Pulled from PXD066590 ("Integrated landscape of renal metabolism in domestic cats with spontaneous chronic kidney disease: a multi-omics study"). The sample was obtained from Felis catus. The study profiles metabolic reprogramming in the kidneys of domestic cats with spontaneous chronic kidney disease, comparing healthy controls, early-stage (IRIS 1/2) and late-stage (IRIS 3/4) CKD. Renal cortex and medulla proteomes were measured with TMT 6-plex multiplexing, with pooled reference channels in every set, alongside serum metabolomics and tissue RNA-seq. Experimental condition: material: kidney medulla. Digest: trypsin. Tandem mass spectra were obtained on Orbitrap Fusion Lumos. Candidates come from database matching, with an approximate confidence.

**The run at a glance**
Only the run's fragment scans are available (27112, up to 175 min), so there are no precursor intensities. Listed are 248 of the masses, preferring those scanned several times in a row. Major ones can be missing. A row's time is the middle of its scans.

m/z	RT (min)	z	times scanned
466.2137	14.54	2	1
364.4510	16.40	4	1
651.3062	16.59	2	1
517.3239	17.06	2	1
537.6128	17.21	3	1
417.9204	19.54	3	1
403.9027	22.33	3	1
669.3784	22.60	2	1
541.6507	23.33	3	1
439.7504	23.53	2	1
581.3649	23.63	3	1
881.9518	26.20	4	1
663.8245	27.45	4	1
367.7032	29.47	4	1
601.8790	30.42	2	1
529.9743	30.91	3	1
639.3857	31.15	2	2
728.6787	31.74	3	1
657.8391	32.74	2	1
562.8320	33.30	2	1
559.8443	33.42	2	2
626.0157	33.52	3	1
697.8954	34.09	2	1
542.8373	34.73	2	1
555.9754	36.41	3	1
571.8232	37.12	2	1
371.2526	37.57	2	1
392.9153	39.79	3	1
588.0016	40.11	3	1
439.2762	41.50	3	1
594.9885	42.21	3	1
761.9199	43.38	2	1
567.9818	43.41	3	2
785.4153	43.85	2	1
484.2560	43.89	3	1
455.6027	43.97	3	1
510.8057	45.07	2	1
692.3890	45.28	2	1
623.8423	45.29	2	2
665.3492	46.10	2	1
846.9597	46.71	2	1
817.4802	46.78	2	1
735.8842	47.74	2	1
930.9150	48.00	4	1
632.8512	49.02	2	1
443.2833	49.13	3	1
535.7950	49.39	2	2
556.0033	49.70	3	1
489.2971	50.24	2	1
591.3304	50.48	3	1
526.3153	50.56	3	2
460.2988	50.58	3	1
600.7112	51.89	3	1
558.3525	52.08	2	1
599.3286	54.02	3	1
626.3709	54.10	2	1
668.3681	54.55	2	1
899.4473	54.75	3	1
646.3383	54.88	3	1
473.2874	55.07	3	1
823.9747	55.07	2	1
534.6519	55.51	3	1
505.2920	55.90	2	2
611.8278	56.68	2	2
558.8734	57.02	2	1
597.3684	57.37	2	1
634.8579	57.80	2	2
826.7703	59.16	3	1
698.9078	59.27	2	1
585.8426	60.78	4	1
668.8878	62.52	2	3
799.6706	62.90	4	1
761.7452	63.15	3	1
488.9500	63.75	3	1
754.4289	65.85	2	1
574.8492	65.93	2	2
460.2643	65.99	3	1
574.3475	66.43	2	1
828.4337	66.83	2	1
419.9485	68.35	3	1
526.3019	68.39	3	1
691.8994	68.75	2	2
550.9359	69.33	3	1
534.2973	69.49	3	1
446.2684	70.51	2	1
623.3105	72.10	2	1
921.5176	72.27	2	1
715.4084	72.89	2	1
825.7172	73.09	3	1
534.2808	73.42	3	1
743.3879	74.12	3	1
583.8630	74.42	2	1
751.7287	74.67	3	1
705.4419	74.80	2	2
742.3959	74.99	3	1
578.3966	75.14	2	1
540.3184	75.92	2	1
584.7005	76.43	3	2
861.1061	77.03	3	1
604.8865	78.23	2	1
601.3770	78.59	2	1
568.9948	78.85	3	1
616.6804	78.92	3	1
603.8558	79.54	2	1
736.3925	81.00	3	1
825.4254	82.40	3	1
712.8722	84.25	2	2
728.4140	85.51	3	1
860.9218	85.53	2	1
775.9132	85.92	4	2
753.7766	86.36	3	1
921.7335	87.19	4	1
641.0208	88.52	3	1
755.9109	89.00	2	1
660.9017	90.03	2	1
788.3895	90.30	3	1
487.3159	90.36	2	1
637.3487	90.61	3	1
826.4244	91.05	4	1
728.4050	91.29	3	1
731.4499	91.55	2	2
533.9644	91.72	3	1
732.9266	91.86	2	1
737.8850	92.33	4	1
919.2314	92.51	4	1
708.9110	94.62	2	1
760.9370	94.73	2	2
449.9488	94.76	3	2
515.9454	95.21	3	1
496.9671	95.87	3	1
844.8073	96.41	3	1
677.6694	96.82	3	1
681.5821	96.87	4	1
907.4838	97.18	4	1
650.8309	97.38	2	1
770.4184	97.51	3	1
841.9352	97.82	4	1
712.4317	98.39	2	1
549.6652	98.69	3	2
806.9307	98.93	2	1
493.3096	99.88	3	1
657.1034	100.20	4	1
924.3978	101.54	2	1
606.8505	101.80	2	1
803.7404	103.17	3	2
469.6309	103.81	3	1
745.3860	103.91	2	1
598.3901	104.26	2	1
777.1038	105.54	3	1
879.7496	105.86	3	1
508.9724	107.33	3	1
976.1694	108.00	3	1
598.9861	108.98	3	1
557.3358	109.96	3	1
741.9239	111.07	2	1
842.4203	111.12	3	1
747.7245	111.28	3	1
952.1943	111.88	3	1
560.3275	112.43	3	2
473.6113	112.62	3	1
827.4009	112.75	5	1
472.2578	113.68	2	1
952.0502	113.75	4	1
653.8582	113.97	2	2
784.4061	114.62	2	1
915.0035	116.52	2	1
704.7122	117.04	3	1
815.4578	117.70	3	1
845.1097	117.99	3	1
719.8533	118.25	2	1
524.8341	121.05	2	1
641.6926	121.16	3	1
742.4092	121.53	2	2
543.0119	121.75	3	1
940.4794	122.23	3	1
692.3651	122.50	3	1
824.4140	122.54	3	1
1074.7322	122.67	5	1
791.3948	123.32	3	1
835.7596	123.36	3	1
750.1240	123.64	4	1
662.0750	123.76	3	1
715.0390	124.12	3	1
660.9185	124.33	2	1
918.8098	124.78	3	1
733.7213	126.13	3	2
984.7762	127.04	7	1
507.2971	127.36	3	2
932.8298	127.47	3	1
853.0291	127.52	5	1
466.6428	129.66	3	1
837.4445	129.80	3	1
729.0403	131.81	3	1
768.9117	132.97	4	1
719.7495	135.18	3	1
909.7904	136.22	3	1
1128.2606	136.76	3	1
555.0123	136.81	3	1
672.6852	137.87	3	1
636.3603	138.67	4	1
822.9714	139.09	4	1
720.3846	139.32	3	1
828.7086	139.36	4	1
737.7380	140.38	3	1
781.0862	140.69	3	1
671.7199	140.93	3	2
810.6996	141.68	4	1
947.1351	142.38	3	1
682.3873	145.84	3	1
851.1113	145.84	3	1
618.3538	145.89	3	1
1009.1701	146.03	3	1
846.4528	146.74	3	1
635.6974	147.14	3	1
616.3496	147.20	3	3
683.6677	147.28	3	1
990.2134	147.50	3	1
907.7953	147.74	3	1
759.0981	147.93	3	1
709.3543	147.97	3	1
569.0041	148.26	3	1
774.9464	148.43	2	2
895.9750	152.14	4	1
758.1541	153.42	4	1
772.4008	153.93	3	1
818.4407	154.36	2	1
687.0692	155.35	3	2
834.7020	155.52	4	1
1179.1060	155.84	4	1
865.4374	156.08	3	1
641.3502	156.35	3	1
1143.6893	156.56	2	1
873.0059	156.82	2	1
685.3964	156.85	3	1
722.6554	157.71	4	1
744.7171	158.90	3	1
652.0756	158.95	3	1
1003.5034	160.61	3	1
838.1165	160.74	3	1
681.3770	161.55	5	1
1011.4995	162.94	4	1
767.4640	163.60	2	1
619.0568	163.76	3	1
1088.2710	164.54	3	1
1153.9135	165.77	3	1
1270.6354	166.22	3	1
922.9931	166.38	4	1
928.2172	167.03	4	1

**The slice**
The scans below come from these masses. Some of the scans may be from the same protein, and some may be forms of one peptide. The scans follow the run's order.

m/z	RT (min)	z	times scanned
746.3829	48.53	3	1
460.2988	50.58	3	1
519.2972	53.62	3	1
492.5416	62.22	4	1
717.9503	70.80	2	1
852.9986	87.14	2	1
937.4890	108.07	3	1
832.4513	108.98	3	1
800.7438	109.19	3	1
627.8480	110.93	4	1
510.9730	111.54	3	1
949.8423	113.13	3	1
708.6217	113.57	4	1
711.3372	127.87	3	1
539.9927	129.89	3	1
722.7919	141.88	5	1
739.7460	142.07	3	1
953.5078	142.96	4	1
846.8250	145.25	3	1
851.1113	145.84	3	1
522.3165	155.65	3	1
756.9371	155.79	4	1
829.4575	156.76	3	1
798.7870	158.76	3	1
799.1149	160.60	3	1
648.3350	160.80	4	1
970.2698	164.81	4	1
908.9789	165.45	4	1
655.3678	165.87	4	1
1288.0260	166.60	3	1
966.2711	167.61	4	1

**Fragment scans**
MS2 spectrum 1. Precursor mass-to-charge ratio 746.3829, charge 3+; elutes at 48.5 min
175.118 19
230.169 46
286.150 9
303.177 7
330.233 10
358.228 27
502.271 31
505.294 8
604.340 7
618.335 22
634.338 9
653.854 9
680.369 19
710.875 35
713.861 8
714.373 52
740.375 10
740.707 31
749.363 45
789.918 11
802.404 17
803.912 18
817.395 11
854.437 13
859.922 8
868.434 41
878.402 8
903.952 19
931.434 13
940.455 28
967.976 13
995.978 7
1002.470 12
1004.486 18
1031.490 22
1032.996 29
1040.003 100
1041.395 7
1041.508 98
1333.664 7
Ranking:
#1 [+229.1629]-QFEDEK[+229.1629]ANWEAQQR	99%
Protein: Septin (SEPTIN7, A0ABI7WKN7)
Peak identities:
175.118	y1
230.169	tag ion
286.150	y2-NH3
303.177	y2
330.233	a1
358.228	b1
502.271	y4
505.294	b2
618.335	b6 2+
634.338	b3
653.854	b7 2+
680.369	y9 2+
710.875	b8 2+
740.375	precursor-H2O 3+
740.707	precursor-NH3 3+
749.363	b4
802.404	y11 2+
803.912	b9 2+
817.395	y6
859.922	b10-NH3 2+
868.434	b10 2+
878.402	b5
903.952	b11 2+
931.434	y7
940.455	y13 2+
967.976	b12 2+
1002.470	y8

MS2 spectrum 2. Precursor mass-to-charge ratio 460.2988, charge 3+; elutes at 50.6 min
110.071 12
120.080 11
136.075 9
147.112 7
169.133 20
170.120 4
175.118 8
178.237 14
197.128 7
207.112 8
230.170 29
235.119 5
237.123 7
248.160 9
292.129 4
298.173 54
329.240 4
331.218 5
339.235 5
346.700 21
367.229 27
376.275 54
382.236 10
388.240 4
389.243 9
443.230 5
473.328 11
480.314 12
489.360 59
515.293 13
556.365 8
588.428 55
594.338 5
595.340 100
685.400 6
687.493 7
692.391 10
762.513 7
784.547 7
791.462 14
Ranking:
#1 [+229.1629]-HIDPVVLK[+229.1629]	99%
Protein: COMM domain-containing protein 3 (NFE2L3, A0ABI7YEE0)
Peak identities:
110.071	imm. H
169.133	int(PV-CO)
197.128	int(PV)
230.170	tag ion
298.173	b3 2+
339.235	a1
346.700	b4 2+
367.229	b1
376.275	y1
480.314	b2
489.360	y2
588.428	y3
595.340	b3
687.493	y4
692.391	b4
784.547	y5
791.462	b5

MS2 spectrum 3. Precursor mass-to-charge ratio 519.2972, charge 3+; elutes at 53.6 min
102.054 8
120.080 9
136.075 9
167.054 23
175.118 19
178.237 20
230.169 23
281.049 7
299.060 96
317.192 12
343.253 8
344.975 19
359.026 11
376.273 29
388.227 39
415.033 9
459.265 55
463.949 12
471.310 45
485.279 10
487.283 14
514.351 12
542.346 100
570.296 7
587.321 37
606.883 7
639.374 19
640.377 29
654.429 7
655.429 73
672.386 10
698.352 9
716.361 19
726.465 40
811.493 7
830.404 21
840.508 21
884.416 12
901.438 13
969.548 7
Ranking:
#1 [+229.1629]-LQALANEQAAAAR	99%
Protein: Ribosome receptor lysine/proline rich domain-containing protein (KTN1, A0ABI7YP03)
Peak identities:
102.054	imm. E
175.118	y1
230.169	tag ion
317.192	y3
343.253	b1
388.227	y4
459.265	y5
471.310	b2
514.351	a3
542.346	b3
570.296	y6-NH3
587.321	y6
655.429	b4
698.352	y7-H2O
716.361	y7
726.465	b5
830.404	y8
840.508	b6
884.416	y9-NH3
901.438	y9
969.548	b7

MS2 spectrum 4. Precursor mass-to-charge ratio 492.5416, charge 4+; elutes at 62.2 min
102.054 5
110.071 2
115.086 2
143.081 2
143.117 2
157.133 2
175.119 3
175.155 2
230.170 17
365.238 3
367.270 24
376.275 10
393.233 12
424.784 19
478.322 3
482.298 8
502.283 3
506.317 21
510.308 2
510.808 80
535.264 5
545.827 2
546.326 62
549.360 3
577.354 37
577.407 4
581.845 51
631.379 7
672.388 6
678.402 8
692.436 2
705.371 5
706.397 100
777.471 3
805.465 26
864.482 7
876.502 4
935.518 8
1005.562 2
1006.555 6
Ranking:
#1 [+229.1629]-YLAEVAAGDDK[+229.1629]K[+229.1629]	99%
Protein: 14-3-3 domain-containing protein (YWHAZ, A0ABI7YZZ8)
Peak identities:
102.054	imm. E
115.086	int(AA-CO)
143.081	int(AA)
230.170	tag ion
365.238	a1
367.270	y2 2+
376.275	y1
393.233	b1
424.784	y3 2+
478.322	a2
482.298	y4 2+
506.317	b2
510.808	y5 2+
546.326	y6 2+
549.360	a3
577.354	b3
581.845	y7 2+
631.379	y8 2+
678.402	a4
706.397	b4
777.471	a5
805.465	b5
876.502	b6

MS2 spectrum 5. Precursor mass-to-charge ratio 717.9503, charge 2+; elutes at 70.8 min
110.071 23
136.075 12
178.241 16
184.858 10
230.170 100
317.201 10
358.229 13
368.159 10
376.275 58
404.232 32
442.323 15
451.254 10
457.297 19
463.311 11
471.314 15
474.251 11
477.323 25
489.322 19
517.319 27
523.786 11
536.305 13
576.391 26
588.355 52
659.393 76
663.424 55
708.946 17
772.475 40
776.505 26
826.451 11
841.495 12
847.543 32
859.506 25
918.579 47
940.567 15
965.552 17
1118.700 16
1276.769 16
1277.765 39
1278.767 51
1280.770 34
Ranking:
#1 [+229.1629]-SSIAAISVTK[+229.1629]	99%
Protein: AIG1-type G domain-containing protein (A0ABI8AAE0)
Peak identities:
230.170	tag ion
317.201	b1
376.275	y1
404.232	b2
477.323	y2
489.322	a3
517.319	b3
576.391	y3
588.355	b4
659.393	b5
663.424	y4
708.946	precursor-H2O 2+
772.475	b6
776.505	y5
841.495	b7-H2O
847.543	y6
859.506	b7
918.579	y7
940.567	b8-H2O
1118.700	y9

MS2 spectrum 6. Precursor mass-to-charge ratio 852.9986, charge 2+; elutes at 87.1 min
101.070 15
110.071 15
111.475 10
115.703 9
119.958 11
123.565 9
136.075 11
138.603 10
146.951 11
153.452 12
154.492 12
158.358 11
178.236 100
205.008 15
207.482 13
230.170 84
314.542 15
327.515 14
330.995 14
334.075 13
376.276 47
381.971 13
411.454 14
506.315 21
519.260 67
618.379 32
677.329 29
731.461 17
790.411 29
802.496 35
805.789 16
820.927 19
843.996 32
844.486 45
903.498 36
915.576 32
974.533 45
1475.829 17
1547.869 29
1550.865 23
Ranking:
#1 [+229.1629]-SSDASLLALNQK[+229.1629]	99%
Protein: Plasmalemma vesicle associated protein (PLVAP, A0ABI8A7S7)
Peak identities:
101.070	imm. Q
230.170	tag ion
376.276	y1
519.260	b3
618.379	y3
677.329	b5
731.461	y4
790.411	b6
802.496	y5
843.996	precursor-H2O 2+
844.486	precursor-NH3 2+
903.498	b7
915.576	y6
974.533	b8

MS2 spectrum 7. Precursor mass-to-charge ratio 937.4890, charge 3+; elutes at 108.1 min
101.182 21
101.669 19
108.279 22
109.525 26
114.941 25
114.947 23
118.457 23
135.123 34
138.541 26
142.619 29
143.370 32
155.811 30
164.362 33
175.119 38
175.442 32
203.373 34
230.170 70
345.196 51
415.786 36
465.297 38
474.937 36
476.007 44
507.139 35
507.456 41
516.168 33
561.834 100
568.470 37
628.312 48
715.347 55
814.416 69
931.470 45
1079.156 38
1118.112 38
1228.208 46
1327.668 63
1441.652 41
Ranking:
#1 [+229.1629]-DAPDSVLSTQGQSGDK[+229.1629]WQYLR picked at isotope +1	90%
Protein: Spectrin repeat containing nuclear envelope protein 2 (SYNE2, A0ABI7ZTI8)
Peak identities:
175.119	y1
230.170	tag ion
345.196	b1
561.834	y6 2+
628.312	b4
715.347	b5
814.416	b6
931.470	precursor-NH3 3+

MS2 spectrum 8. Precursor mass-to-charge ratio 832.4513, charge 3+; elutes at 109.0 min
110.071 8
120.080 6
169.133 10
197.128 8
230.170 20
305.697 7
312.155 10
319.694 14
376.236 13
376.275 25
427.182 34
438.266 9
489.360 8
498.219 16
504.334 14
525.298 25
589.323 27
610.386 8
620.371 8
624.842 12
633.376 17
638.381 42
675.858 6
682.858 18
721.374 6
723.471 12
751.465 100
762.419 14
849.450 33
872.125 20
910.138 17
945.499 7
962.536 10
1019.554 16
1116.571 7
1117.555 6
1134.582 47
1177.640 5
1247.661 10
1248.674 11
Ranking:
#1 [+229.1629]-AHSLLPVDDAIN[+0.9840]GLSEEQK[+229.1629]	99%
Protein: Isovaleryl-CoA dehydrogenase, mitochondrial (IVD, A0ABI7Y7Z3)
Peak identities:
110.071	imm. H
169.133	int(PV-CO)
197.128	int(PV)
230.170	tag ion
312.155	int(PVD)
319.694	b4 2+
376.236	b5 2+
376.275	y1
427.182	int(PVDD)
438.266	b2
498.219	int(PVDDA)
504.334	y2
525.298	b3
589.323	b9 2+
610.386	a4
620.371	b4-H2O
624.842	b10 2+
633.376	y3
638.381	b4
723.471	a5
751.465	b5
762.419	y4
849.450	y5
945.499	y6-NH3
962.536	y6
1019.554	y7
1116.571	y8-H2O
1117.555	y8-NH3
1134.582	y8
1177.640	b9
1247.661	y9
1248.674	b10

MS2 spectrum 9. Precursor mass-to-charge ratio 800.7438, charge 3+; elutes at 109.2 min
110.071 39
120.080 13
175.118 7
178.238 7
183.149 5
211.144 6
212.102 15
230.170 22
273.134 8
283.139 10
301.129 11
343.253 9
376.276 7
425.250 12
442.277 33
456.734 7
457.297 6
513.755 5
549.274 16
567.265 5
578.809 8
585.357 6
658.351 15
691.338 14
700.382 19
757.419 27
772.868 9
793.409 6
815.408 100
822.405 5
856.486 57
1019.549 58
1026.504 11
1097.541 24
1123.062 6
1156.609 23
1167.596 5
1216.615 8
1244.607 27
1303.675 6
Ranking:
#1 [+229.1629]-LNQDDPNAFHYVVSEPLGR	99%
Protein: Deoxyribonuclease (A0ABI7WSF3)
Peak identities:
110.071	imm. H
120.080	imm. F
175.118	y1
183.149	int(PL-CO)
211.144	int(PL)
212.102	int(PN)
230.170	tag ion
273.134	int(HY-CO)
283.139	int(PNA)
301.129	int(HY)
343.253	b1
425.250	y4-NH3
442.277	y4
457.297	b2
567.265	int(PNAFH)
578.809	y10 2+
585.357	b3
658.351	y6
691.338	b10 2+
700.382	b4
757.419	y7
772.868	b11 2+
793.409	y14 2+
815.408	b5
822.405	b12 2+
856.486	y8
1019.549	y9
1026.504	b7
1097.541	b8
1156.609	y10
1216.615	a9
1244.607	b9
1303.675	y11

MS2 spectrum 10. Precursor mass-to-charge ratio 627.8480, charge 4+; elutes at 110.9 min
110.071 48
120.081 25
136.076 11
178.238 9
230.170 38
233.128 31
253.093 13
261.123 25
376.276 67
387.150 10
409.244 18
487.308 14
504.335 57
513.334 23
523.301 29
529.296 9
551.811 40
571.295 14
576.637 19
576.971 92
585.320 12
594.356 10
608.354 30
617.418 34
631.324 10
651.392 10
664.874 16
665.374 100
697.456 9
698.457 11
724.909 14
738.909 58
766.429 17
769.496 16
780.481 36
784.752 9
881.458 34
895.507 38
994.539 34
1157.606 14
Ranking:
#1 [+229.1629]-K[+229.1629]DDLDGINFHDYLQK[+229.1629]	99%
Protein: AIG1-type G domain-containing protein (A0ABI8AAE0)
Peak identities:
110.071	imm. H
120.081	imm. F
136.076	imm. Y
230.170	tag ion
253.093	int(HD)
376.276	y1
409.244	b3 2+
487.308	y2-NH3
504.335	y2
523.301	b5 2+
551.811	b6 2+
576.971	b11 3+
608.354	b7 2+
617.418	y3
631.324	b12 3+
665.374	b8 2+
738.909	b9 2+
780.481	y4
895.507	y5

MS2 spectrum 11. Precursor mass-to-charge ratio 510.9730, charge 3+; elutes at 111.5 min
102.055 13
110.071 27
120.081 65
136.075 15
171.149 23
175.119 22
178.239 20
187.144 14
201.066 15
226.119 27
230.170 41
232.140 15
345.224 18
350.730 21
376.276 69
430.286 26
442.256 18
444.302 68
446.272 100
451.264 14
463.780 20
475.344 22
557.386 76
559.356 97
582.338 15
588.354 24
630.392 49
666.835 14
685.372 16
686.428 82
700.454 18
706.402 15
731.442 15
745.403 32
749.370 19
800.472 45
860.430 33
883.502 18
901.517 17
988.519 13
Ranking:
#1 [+229.1629]-TLLENTAITIGR	99%
Protein: Importin N-terminal domain-containing protein (TNPO1, A0ABI7YDY2)
Peak identities:
102.055	imm. E
175.119	y1
230.170	tag ion
232.140	y2
345.224	y3
444.302	b2
446.272	y4
557.386	b3
559.356	y5
630.392	y6
686.428	b4
731.442	y7
800.472	b5
883.502	b6-H2O
901.517	b6

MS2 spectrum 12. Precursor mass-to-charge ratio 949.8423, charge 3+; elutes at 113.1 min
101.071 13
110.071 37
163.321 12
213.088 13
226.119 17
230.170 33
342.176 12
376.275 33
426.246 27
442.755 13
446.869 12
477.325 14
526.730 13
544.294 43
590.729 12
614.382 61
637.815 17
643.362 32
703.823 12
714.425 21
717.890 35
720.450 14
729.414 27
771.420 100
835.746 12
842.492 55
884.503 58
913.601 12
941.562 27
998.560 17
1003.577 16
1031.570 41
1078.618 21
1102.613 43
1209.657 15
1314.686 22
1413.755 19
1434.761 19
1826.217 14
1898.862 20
Ranking:
#1 [+229.1629]-GGAEVQIFAPDVPQMHVIDHTK[+229.1629]	99%
Protein: ES1 protein homolog, mitochondrial (A0ABI7YWJ1)
Peak identities:
101.071	imm. Q
110.071	imm. H
213.088	int(PD)
226.119	int(PQ)
230.170	tag ion
376.275	y1
477.325	y2
544.294	b4
614.382	y3
643.362	b5
717.890	y10 2+
729.414	y4
771.420	b6
842.492	y5
884.503	b7
941.562	y6
1003.577	a8
1031.570	b8
1078.618	y7
1102.613	b9
1209.657	y8
1314.686	b11
1413.755	b12
1434.761	y10

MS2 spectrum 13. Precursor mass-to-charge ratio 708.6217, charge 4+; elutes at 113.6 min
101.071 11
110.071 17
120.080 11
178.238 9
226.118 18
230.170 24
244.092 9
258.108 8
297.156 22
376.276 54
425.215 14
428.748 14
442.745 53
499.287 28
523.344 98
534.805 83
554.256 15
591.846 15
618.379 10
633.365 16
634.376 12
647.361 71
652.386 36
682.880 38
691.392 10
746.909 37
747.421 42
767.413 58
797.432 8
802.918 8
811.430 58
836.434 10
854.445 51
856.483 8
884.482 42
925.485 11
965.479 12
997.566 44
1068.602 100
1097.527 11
Ranking:
#1 [+229.1629]-FLQEHLAPQAQEIDQSN[+0.9840]EFK[+229.1629]	99%
Protein: Isovaleryl-CoA dehydrogenase, mitochondrial (IVD, A0ABI7Y7Z3)
Peak identities:
101.071	imm. Q
110.071	imm. H
120.080	imm. F
226.118	int(PQ)
230.170	tag ion
244.092	int(DQ)
258.108	int(QE)
297.156	int(APQ)
376.276	y1
425.215	int(PQAQ)
442.745	b5 2+
499.287	b6 2+
523.344	y2
534.805	b7 2+
554.256	int(PQAQE)
618.379	b3
634.376	y3-H2O
647.361	b9 2+
652.386	y3
682.880	b10 2+
746.909	b11 2+
747.421	b4
767.413	y4
802.918	b12-NH3 2+
811.430	b12 2+
836.434	y5-H2O
854.445	y5
856.483	a5
884.482	b5
925.485	b14 2+
965.479	y6-NH3
997.566	b6
1068.602	b7
1097.527	y7

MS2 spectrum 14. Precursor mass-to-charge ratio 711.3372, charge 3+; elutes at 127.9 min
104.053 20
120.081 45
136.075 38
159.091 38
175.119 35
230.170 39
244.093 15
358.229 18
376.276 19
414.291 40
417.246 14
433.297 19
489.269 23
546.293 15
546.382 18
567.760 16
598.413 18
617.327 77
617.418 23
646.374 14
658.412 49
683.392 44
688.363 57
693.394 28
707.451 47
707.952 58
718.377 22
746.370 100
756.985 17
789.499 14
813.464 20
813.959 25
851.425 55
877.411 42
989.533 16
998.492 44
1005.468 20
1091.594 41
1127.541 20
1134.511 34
Ranking:
#1 [+229.1629]-QMQEMQEFYAAELER	99%
Protein: AIG1-type G domain-containing protein (A0ABI8AAE0)
Peak identities:
104.053	imm. M
120.081	imm. F
136.075	imm. Y
175.119	y1
230.170	tag ion
358.229	b1
417.246	y3
489.269	b2
546.293	y4
617.327	b3
688.363	y6
718.377	a4
746.370	b4
851.425	y7
877.411	b5
998.492	y8
1005.468	b6
1127.541	y9
1134.511	b7

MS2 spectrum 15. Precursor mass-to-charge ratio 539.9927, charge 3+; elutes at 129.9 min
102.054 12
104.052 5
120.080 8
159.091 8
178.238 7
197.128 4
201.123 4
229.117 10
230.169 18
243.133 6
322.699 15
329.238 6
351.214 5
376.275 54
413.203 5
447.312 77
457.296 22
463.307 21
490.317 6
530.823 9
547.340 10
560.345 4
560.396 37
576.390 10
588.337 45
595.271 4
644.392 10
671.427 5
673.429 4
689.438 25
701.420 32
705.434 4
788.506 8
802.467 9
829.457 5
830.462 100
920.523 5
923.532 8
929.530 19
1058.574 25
Ranking:
#1 [+229.1629]-VQMLEVELAK[+229.1629]	99%
Protein: Plasmalemma vesicle associated protein (PLVAP, A0ABI8A7S7)
Peak identities:
102.054	imm. E
104.052	imm. M
201.123	int(EV-CO)
229.117	int(EV)
230.169	tag ion
243.133	int(LE)
329.238	b1
376.275	y1
447.312	y2
457.296	b2
560.345	a3
560.396	y3
588.337	b3
671.427	y4-H2O
673.429	a4
689.438	y4
701.420	b4
788.506	y5
802.467	a5
830.462	b5
929.530	b6
1058.574	b7

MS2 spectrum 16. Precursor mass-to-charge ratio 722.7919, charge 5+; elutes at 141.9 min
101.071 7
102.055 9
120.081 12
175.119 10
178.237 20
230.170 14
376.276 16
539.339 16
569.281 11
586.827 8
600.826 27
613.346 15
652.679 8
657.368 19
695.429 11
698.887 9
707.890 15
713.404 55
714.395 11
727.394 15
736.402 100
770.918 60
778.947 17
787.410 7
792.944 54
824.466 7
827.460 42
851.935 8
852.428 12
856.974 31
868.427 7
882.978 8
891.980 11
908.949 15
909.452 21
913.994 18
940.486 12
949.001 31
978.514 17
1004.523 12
Ranking:
#1 [+229.1629]-VISEREQEITGLQNELDSLK[+229.1629]EAVEHQR picked at isotope +1	99%
Protein: Ribosome receptor lysine/proline rich domain-containing protein (KTN1, A0ABI7YP03)
Peak identities:
101.071	imm. Q
102.055	imm. E
175.119	y1
230.170	tag ion
569.281	y4
600.826	b8 2+
613.346	y8 2+
657.368	b9 2+
698.887	b10-H2O 2+
707.890	b10 2+
713.404	y10 2+
727.394	b11-H2O 2+
736.402	b11 2+
770.918	y11 2+
792.944	b12 2+
827.460	y12 2+
856.974	b13 2+
868.427	y7
882.978	y13-H2O 2+
891.980	y13 2+
913.994	b14 2+
940.486	y14-NH3 2+
949.001	y14 2+
978.514	b15 2+
1004.523	y15-NH3 2+

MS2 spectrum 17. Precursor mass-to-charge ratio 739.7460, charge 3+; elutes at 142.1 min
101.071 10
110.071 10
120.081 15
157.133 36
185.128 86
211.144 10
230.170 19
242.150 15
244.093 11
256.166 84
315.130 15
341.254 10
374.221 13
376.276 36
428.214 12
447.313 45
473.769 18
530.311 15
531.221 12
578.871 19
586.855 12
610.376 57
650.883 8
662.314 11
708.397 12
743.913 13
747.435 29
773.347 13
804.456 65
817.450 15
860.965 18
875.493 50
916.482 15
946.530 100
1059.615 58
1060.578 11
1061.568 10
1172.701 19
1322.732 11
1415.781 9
Ranking:
#1 IAALQSFADQLIAAGHYAK[+229.1629]	99%
Protein: Spectrin alpha, non-erythrocytic 1 (SPTAN1, A0ABI8AFX9)
Peak identities:
101.071	imm. Q
110.071	imm. H
120.081	imm. F
157.133	a2
185.128	b2
230.170	tag ion
242.150	int(LQ)
244.093	int(DQ)
256.166	b3
315.130	int(ADQ)
374.221	y4 2+
376.276	y1
428.214	int(ADQL)
447.313	y2
473.769	y7 2+
530.311	y8 2+
586.855	y9 2+
610.376	y3
650.883	y10 2+
708.397	y11 2+
743.913	y12 2+
747.435	y4
804.456	y5
817.450	y13 2+
860.965	y14 2+
875.493	y6
916.482	y15-NH3 2+
946.530	y7
1059.615	y8
1172.701	y9
1415.781	y11

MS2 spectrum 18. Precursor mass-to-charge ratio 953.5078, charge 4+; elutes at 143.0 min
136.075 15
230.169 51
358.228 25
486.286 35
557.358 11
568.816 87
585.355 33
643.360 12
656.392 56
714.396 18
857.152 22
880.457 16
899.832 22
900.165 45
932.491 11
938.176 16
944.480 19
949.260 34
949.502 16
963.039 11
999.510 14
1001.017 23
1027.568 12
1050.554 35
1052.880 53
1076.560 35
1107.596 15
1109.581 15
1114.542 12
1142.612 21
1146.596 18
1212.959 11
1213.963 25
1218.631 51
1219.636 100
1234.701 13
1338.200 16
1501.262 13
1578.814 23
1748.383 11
Ranking:
#1 [+229.1629]-QQVAPMDDETGK[+229.1629]ELVLALYDYQEK[+229.1629]SPR	90%
Protein: Spectrin alpha, non-erythrocytic 1 (SPTAN1, A0ABI8AFX9)
Peak identities:
136.075	imm. Y
230.169	tag ion
358.228	b1
486.286	b2
557.358	a3
568.816	y7 2+
585.355	b3
656.392	b4
899.832	y19 3+
900.165	y19 3+ iso1
938.176	y20 3+
944.480	b13 2+
949.260	precursor-NH3 4+
999.510	b7
1001.017	b14 2+
1050.554	b15 2+
1114.542	b8
1142.612	b17 2+
1338.200	b20 2+

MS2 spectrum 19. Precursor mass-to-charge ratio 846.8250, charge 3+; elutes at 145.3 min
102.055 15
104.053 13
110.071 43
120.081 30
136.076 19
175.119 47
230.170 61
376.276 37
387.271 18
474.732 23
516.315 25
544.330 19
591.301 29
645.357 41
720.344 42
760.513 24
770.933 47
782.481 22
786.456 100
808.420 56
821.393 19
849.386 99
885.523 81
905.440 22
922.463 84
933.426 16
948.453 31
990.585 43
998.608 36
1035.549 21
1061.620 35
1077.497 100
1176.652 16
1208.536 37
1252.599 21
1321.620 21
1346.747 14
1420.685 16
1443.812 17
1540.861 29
Ranking:
#1 [+229.1629]-QVSLEVIPPGLDAPQNLLHIR	99%
Protein: Glycosylated lysosomal membrane protein (GLMP, A0ABI7XEX1)
Peak identities:
102.055	imm. E
110.071	imm. H
175.119	y1
230.170	tag ion
544.330	b3
770.933	y14 2+
786.456	b5
885.523	b6
990.585	y8
998.608	b7
1061.620	y9
1176.652	y10
1346.747	y12
1443.812	y13
1540.861	y14

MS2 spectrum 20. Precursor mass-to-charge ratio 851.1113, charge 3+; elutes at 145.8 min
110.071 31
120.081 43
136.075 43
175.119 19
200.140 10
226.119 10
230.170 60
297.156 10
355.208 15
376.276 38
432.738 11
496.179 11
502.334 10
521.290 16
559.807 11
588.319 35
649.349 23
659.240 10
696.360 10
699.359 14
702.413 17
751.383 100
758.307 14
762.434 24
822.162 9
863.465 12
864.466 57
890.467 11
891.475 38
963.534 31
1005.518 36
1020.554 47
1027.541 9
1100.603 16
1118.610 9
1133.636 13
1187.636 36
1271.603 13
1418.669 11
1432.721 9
Ranking:
#1 [+229.1629]-YQQLENINMSGNNLAEILTR picked at isotope +1	99%
Protein: Spectrin repeat containing nuclear envelope protein 2 (SYNE2, A0ABI7ZTI8)
Peak identities:
136.075	imm. Y
175.119	y1
230.170	tag ion
502.334	y4
521.290	b2
649.349	b3
702.413	y6
762.434	b4
891.475	b5
1005.518	b6
1100.603	y10
1118.610	b7
1187.636	y11
1432.721	y13

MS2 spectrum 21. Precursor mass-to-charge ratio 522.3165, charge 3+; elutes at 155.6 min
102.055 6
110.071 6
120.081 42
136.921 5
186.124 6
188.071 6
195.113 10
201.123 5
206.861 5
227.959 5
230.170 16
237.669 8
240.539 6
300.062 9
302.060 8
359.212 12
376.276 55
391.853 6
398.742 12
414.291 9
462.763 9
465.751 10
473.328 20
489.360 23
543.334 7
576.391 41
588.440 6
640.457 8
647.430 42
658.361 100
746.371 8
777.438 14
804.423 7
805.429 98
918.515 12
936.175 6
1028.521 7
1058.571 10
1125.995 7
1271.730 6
Ranking:
#1 [+229.1629]-ALEDFLASLK[+229.1629]	99%
Protein: Spectrin repeat containing nuclear envelope protein 2 (SYNE2, A0ABI7ZTI8)
Peak identities:
102.055	imm. E
120.081	imm. F
201.123	int(SL)
230.170	tag ion
376.276	y1
414.291	b2
489.360	y2
543.334	b3
576.391	y3
647.430	y4
658.361	b4
777.438	a5
805.429	b5
918.515	b6
1058.571	b8-H2O

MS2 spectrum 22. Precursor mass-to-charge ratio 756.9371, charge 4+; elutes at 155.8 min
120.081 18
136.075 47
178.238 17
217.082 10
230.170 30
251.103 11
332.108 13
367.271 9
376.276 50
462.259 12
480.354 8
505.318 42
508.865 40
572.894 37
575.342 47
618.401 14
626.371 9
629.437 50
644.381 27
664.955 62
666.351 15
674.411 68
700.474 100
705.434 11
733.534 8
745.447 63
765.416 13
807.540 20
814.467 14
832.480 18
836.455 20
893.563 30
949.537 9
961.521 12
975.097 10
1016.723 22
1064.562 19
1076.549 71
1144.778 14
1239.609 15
Ranking:
#1 [+229.1629]-MTLVASEDYGDTLAAIQGLLK[+229.1629]K[+229.1629]	99%
Protein: Spectrin alpha, non-erythrocytic 1 (SPTAN1, A0ABI8AFX9)
Peak identities:
136.075	imm. Y
217.082	int(SE)
230.170	tag ion
332.108	int(SED)
367.271	y2 2+
376.276	y1
462.259	b2
480.354	y4 2+
508.865	y5 2+
572.894	y6 2+
575.342	b3
629.437	y7 2+
664.955	y8 2+
674.411	b4
700.474	y9 2+
733.534	y2
745.447	b5
807.540	y11 2+
814.467	b6-H2O
832.480	b6
893.563	y13 2+
961.521	b7
975.097	y14 2+
1016.723	y5
1076.549	b8
1144.778	y6
1239.609	b9

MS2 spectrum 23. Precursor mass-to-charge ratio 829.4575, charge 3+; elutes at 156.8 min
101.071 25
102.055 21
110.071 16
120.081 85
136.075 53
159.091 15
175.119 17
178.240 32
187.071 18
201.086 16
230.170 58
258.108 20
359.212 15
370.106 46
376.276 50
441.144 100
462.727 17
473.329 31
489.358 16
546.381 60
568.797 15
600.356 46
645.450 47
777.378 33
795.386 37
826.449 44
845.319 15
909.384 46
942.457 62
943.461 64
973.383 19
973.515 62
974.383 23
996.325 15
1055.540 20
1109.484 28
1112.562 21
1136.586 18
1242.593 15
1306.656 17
Ranking:
#1 [+229.1629]-QLEPEFYTSLFQEVGLK[+229.1629]	99%
Protein: Rap-GAP domain-containing protein (RALGAPB, A0ABI7YIC5)
Peak identities:
101.071	imm. Q
102.055	imm. E
120.081	imm. F
136.075	imm. Y
230.170	tag ion
376.276	y1
489.358	y2
546.381	y3
600.356	b3
645.450	y4
826.449	b5
973.515	b6
1136.586	b7
1306.656	b9-H2O

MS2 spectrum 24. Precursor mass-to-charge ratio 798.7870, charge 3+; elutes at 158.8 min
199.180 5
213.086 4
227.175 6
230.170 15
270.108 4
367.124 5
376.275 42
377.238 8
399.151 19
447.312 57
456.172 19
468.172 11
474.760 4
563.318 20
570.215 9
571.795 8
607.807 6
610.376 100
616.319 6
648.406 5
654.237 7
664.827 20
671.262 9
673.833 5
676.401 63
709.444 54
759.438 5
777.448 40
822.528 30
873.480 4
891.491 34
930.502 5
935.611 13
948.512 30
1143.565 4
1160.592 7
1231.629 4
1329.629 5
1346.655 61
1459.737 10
Ranking:
#1 [+229.1629]-FWITNGPDADILLVYAK[+229.1629]	99%
Protein: Isovaleryl-CoA dehydrogenase, mitochondrial (IVD, A0ABI7Y7Z3)
Peak identities:
199.180	int(IL-CO)
213.086	int(PD)
227.175	int(IL)
230.170	tag ion
270.108	int(GPD)
376.275	y1
377.238	b1
399.151	int(PDAD)
447.312	y2
563.318	b2
610.376	y3
648.406	a3
676.401	b3
709.444	y4
759.438	b4-H2O
777.448	b4
822.528	y5
873.480	b5-H2O
891.491	b5
930.502	b6-H2O
935.611	y6
948.512	b6
1143.565	b8-NH3
1160.592	b8
1231.629	b9
1329.629	b10-NH3
1346.655	b10
1459.737	b11

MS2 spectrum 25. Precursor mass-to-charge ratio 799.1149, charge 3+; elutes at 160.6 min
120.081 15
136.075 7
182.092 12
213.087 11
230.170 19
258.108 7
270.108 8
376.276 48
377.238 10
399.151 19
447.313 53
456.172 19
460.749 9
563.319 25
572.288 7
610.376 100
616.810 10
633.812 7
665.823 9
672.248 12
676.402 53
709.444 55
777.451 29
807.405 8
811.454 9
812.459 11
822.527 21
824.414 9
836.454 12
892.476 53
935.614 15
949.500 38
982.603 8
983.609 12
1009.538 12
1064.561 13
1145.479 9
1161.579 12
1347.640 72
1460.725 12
Compared with scan 24, this peptide measures about 0.98 Da heavier. The peaks in common include scan 24's b3, b4, y1, y2, y3, y4, y5 and y6. Moved by the same mass: scan 24's b5 to 892.476, b6 to 949.500, b8 to 1161.579, b10 to 1347.640, b11 to 1460.725.
Ranking:
#1 [+229.1629]-FWITN[+0.9840]GPDADILLVYAK[+229.1629]	99%
Protein: Isovaleryl-CoA dehydrogenase, mitochondrial (IVD, A0ABI7Y7Z3)
Peak identities:
120.081	imm. F
136.075	imm. Y
213.087	int(PD)
230.170	tag ion
270.108	int(N[+0.9840]GP)
376.276	y1
377.238	b1
399.151	int(PDAD)
447.313	y2
563.319	b2
610.376	y3
676.402	b3
709.444	y4
777.451	b4
822.527	y5
892.476	b5
935.614	y6
949.500	b6
1161.579	b8
1347.640	b10
1460.725	b11

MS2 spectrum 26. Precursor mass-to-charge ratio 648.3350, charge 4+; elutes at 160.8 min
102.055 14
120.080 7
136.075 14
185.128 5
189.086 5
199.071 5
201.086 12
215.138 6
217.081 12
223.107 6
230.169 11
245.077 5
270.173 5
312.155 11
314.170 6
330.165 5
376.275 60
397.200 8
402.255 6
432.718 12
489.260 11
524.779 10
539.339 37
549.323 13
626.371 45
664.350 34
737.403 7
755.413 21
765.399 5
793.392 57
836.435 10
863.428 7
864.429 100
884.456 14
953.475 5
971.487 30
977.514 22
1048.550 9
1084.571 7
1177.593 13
Ranking:
#1 [+229.1629]-TAFDEAIAELDTLSEESYK[+229.1629]	99%
Protein: 14-3-3 domain-containing protein (YWHAZ, A0ABI7YZZ8)
Peak identities:
102.055	imm. E
120.080	imm. F
136.075	imm. Y
185.128	int(AI)
189.086	int(DT-CO)
199.071	int(DT-H2O)
201.086	int(EA)
215.138	int(TL)
217.081	int(DT)
230.169	tag ion
245.077	int(DE)
270.173	y2 2+
312.155	int(LDT-H2O)
314.170	int(EAI)
330.165	int(LDT)
376.275	y1
402.255	b2
539.339	y2
549.323	b3
626.371	y3
664.350	b4
737.403	y4-H2O
755.413	y4
765.399	a5
793.392	b5
836.435	a6
864.429	b6
884.456	y5
953.475	y6-H2O
971.487	y6
977.514	b7
1048.550	b8
1084.571	y7
1177.593	b9

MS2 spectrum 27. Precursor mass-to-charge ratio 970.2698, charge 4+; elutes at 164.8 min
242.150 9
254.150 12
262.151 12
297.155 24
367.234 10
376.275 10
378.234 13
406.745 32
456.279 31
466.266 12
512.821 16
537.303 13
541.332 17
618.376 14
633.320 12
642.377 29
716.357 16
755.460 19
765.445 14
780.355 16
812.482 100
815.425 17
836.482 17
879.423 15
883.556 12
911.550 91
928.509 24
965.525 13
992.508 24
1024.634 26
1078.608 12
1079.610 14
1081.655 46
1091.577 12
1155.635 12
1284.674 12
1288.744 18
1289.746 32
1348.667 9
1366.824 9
Ranking:
#1 [+229.1629]-QLGNLGVLGITAPAQYGGSGLGYLEQVLVM[+15.9949]EEISR	90%
Protein: Isovaleryl-CoA dehydrogenase, mitochondrial (IVD, A0ABI7Y7Z3)
Peak identities:
262.151	y2
297.155	int(PAQ)
633.320	y5
642.377	b4
716.357	y6-CH4SO
755.460	b5
780.355	y6
812.482	b6
815.425	y7-CH4SO
879.423	y7
883.556	a7
911.550	b7
928.509	y8-CH4SO
992.508	y8
1024.634	b8
1081.655	b9
1091.577	y9
1155.635	y10-CH4SO
1284.674	y11-CH4SO
1348.667	y11
1366.824	b12

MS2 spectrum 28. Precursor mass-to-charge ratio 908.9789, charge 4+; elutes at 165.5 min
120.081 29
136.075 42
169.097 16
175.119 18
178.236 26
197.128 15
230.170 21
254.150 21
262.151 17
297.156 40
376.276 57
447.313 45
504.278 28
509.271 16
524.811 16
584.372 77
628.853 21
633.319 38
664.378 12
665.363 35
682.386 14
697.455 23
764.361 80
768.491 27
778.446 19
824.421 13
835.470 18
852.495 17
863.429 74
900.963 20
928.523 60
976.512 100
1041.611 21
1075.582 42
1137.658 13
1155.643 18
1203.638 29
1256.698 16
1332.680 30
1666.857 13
Ranking:
#1 QLGNLGVLGITAPAQYGGSGLGYLEQVLVMEEISR	90%
Protein: Isovaleryl-CoA dehydrogenase, mitochondrial (IVD, A0ABI7Y7Z3)
Peak identities:
136.075	imm. Y
169.097	int(AP)
175.119	y1
262.151	y2
297.156	int(PAQ)
504.278	y4
509.271	b5-NH3
633.319	y5
664.378	b7-H2O
665.363	b7-NH3
682.386	b7
764.361	y6
778.446	b8-NH3
824.421	y14-H2O 2+
835.470	b9-NH3
852.495	b9
863.429	y7
976.512	y8
1075.582	y9
1137.658	b12
1203.638	y10
1332.680	y11

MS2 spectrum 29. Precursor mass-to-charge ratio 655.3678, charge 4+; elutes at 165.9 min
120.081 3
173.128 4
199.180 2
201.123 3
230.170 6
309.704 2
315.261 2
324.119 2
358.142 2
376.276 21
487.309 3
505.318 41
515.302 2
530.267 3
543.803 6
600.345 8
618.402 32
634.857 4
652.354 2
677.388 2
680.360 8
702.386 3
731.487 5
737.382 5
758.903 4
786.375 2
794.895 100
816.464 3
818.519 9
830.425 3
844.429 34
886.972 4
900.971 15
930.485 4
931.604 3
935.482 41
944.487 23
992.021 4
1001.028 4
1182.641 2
Ranking:
#1 [+229.1629]-IETELRDIC[+57.0215]NDVLSLLEK[+229.1629]	99%
Protein: 14-3-3 domain-containing protein (YWHAZ, A0ABI7YZZ8)
Peak identities:
173.128	int(LS-CO)
201.123	int(LS)
230.170	tag ion
309.704	y3 2+
315.261	a1
376.276	y1
487.309	y2-H2O
505.318	y2
543.803	b7 2+
600.345	b8 2+
618.402	y3
680.360	b9 2+
702.386	b4
731.487	y4
737.382	b10 2+
786.375	b11-NH3 2+
794.895	b11 2+
818.519	y5
844.429	b12 2+
900.971	b13 2+
931.604	y6
935.482	b14-H2O 2+
944.487	b14 2+
992.021	b15-H2O 2+
1001.028	b15 2+

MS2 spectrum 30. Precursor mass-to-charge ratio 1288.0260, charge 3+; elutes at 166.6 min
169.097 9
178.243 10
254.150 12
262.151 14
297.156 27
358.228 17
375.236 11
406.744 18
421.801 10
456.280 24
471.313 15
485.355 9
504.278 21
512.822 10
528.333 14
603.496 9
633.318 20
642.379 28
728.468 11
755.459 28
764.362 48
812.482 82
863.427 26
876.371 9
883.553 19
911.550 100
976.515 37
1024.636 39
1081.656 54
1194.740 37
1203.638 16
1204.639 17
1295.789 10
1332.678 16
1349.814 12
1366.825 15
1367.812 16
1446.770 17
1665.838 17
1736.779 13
Against scan 28, the neutral mass is about 229.17 Da heavier. The peaks in common include that scan's y2, y4, y5, y6, y7, y8, y10 and y11. Moved by the same mass: that scan's b7 to 911.550, b9 to 1081.656, b12 to 1366.825.
Ranking:
#1 [+229.1629]-QLGNLGVLGITAPAQYGGSGLGYLEQVLVMEEISR	99%
Protein: Isovaleryl-CoA dehydrogenase, mitochondrial (IVD, A0ABI7Y7Z3)
Peak identities:
169.097	int(AP)
262.151	y2
297.156	int(PAQ)
358.228	b1
375.236	y3
471.313	b2
504.278	y4
528.333	b3
633.318	y5
642.379	b4
755.459	b5
764.362	y6
812.482	b6
863.427	y7
883.553	a7
911.550	b7
976.515	y8
1024.636	b8
1081.656	b9
1194.740	b10
1203.638	y10
1204.639	y10 iso1
1295.789	b11
1332.678	y11
1366.825	b12
1665.838	y14

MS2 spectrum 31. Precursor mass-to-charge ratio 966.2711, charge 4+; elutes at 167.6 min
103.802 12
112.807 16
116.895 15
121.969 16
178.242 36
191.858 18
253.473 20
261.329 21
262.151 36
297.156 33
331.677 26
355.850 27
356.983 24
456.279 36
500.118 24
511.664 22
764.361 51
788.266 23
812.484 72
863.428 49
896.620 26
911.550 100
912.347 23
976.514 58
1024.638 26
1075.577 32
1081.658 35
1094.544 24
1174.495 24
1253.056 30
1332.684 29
The same neutral mass as scan 30, in a different charge state. Recurring here: scan 30's b7, b8, b9, y2, y6, y7, y8 and y11.
Ranking:
#1 [+229.1629]-QLGNLGVLGITAPAQYGGSGLGYLEQVLVMEEISR	90%
Protein: Isovaleryl-CoA dehydrogenase, mitochondrial (IVD, A0ABI7Y7Z3)
Peak identities:
262.151	y2
297.156	int(PAQ)
764.361	y6
812.484	b6
863.428	y7
911.550	b7
976.514	y8
1024.638	b8
1075.577	y9
1081.658	b9
1332.684	y11

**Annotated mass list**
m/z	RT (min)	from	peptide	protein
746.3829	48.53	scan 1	[+229.1629]-QFEDEK[+229.1629]ANWEAQQR	SEPTIN7
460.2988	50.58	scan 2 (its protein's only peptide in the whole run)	[+229.1629]-HIDPVVLK[+229.1629]	NFE2L3 (rests on one peptide)
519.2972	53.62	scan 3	[+229.1629]-LQALANEQAAAAR	KTN1
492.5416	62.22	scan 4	[+229.1629]-YLAEVAAGDDK[+229.1629]K[+229.1629]	YWHAZ
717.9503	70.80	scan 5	[+229.1629]-SSIAAISVTK[+229.1629]	AIG1-type G domain-containing protein (A0ABI8AAE0)
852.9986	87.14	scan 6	[+229.1629]-SSDASLLALNQK[+229.1629]	PLVAP
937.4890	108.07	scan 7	[+229.1629]-DAPDSVLSTQGQSGDK[+229.1629]WQYLR picked at isotope +1	SYNE2
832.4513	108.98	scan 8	[+229.1629]-AHSLLPVDDAIN[+0.9840]GLSEEQK[+229.1629]	IVD
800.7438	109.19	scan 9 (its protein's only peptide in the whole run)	[+229.1629]-LNQDDPNAFHYVVSEPLGR	Deoxyribonuclease (A0ABI7WSF3) (rests on one peptide)
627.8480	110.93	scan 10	[+229.1629]-K[+229.1629]DDLDGINFHDYLQK[+229.1629]	AIG1-type G domain-containing protein (A0ABI8AAE0)
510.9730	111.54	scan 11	[+229.1629]-TLLENTAITIGR	TNPO1
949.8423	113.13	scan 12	[+229.1629]-GGAEVQIFAPDVPQMHVIDHTK[+229.1629]	ES1 protein homolog, mitochondrial (A0ABI7YWJ1)
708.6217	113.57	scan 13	[+229.1629]-FLQEHLAPQAQEIDQSN[+0.9840]EFK[+229.1629]	IVD
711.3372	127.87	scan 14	[+229.1629]-QMQEMQEFYAAELER	AIG1-type G domain-containing protein (A0ABI8AAE0)
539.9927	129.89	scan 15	[+229.1629]-VQMLEVELAK[+229.1629]	PLVAP
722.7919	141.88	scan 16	[+229.1629]-VISEREQEITGLQNELDSLK[+229.1629]EAVEHQR picked at isotope +1	KTN1
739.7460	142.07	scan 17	IAALQSFADQLIAAGHYAK[+229.1629]	SPTAN1
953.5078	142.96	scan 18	[+229.1629]-QQVAPMDDETGK[+229.1629]ELVLALYDYQEK[+229.1629]SPR	SPTAN1
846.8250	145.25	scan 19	[+229.1629]-QVSLEVIPPGLDAPQNLLHIR	GLMP
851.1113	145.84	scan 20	[+229.1629]-YQQLENINMSGNNLAEILTR picked at isotope +1	SYNE2
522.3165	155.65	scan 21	[+229.1629]-ALEDFLASLK[+229.1629]	SYNE2
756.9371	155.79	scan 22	[+229.1629]-MTLVASEDYGDTLAAIQGLLK[+229.1629]K[+229.1629]	SPTAN1
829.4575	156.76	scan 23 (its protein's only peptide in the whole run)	[+229.1629]-QLEPEFYTSLFQEVGLK[+229.1629]	RALGAPB (rests on one peptide)
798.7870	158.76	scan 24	[+229.1629]-FWITNGPDADILLVYAK[+229.1629]	IVD
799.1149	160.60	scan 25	[+229.1629]-FWITN[+0.9840]GPDADILLVYAK[+229.1629]	IVD
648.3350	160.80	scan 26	[+229.1629]-TAFDEAIAELDTLSEESYK[+229.1629]	YWHAZ
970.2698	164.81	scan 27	[+229.1629]-QLGNLGVLGITAPAQYGGSGLGYLEQVLVM[+15.9949]EEISR	IVD
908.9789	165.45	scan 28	QLGNLGVLGITAPAQYGGSGLGYLEQVLVMEEISR	IVD
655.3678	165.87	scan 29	[+229.1629]-IETELRDIC[+57.0215]NDVLSLLEK[+229.1629]	YWHAZ
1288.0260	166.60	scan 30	[+229.1629]-QLGNLGVLGITAPAQYGGSGLGYLEQVLVMEEISR	IVD
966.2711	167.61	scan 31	[+229.1629]-QLGNLGVLGITAPAQYGGSGLGYLEQVLVMEEISR	IVD

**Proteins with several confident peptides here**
- Scans 3 and 16: 2 peptides of Ribosome receptor lysine/proline rich domain-containing protein (KTN1, A0ABI7YP03). These scans cover residues 654-666 and 977-1003 of its 1330 residues.
- Scans 4, 26 and 29: 3 peptides of 14-3-3 domain-containing protein (YWHAZ, A0ABI7YZZ8). These scans cover residues 86-103, 128-139 and 203-221 of its 247 residues.
- Scans 5, 10 and 14: 3 peptides of AIG1-type G domain-containing protein (A0ABI8AAE0). These scans cover residues 178-187, 276-290 and 356-370 of its 447 residues.
- Scans 6 and 15: 2 peptides of Plasmalemma vesicle associated protein (PLVAP, A0ABI8A7S7). These scans cover residues 152-173 of its 481 residues.
- Scans 7, 20 and 21: 3 peptides of Spectrin repeat containing nuclear envelope protein 2 (SYNE2, A0ABI7ZTI8). These scans cover residues 1330-1339, 4434-4454 and 5406-5425 of its 6945 residues.
- Scans 8, 13, 24, 25, 27, 28, 30 and 31: 4 peptides of Isovaleryl-CoA dehydrogenase, mitochondrial (IVD, A0ABI7Y7Z3). These scans cover residues 35-53, 62-81, 89-123 and 200-216 of its 429 residues.
- Scans 17, 18 and 22: 3 peptides of Spectrin alpha, non-erythrocytic 1 (SPTAN1, A0ABI8AFX9). These scans cover residues 958-984, 1501-1519 and 1890-1911 of its 2472 residues.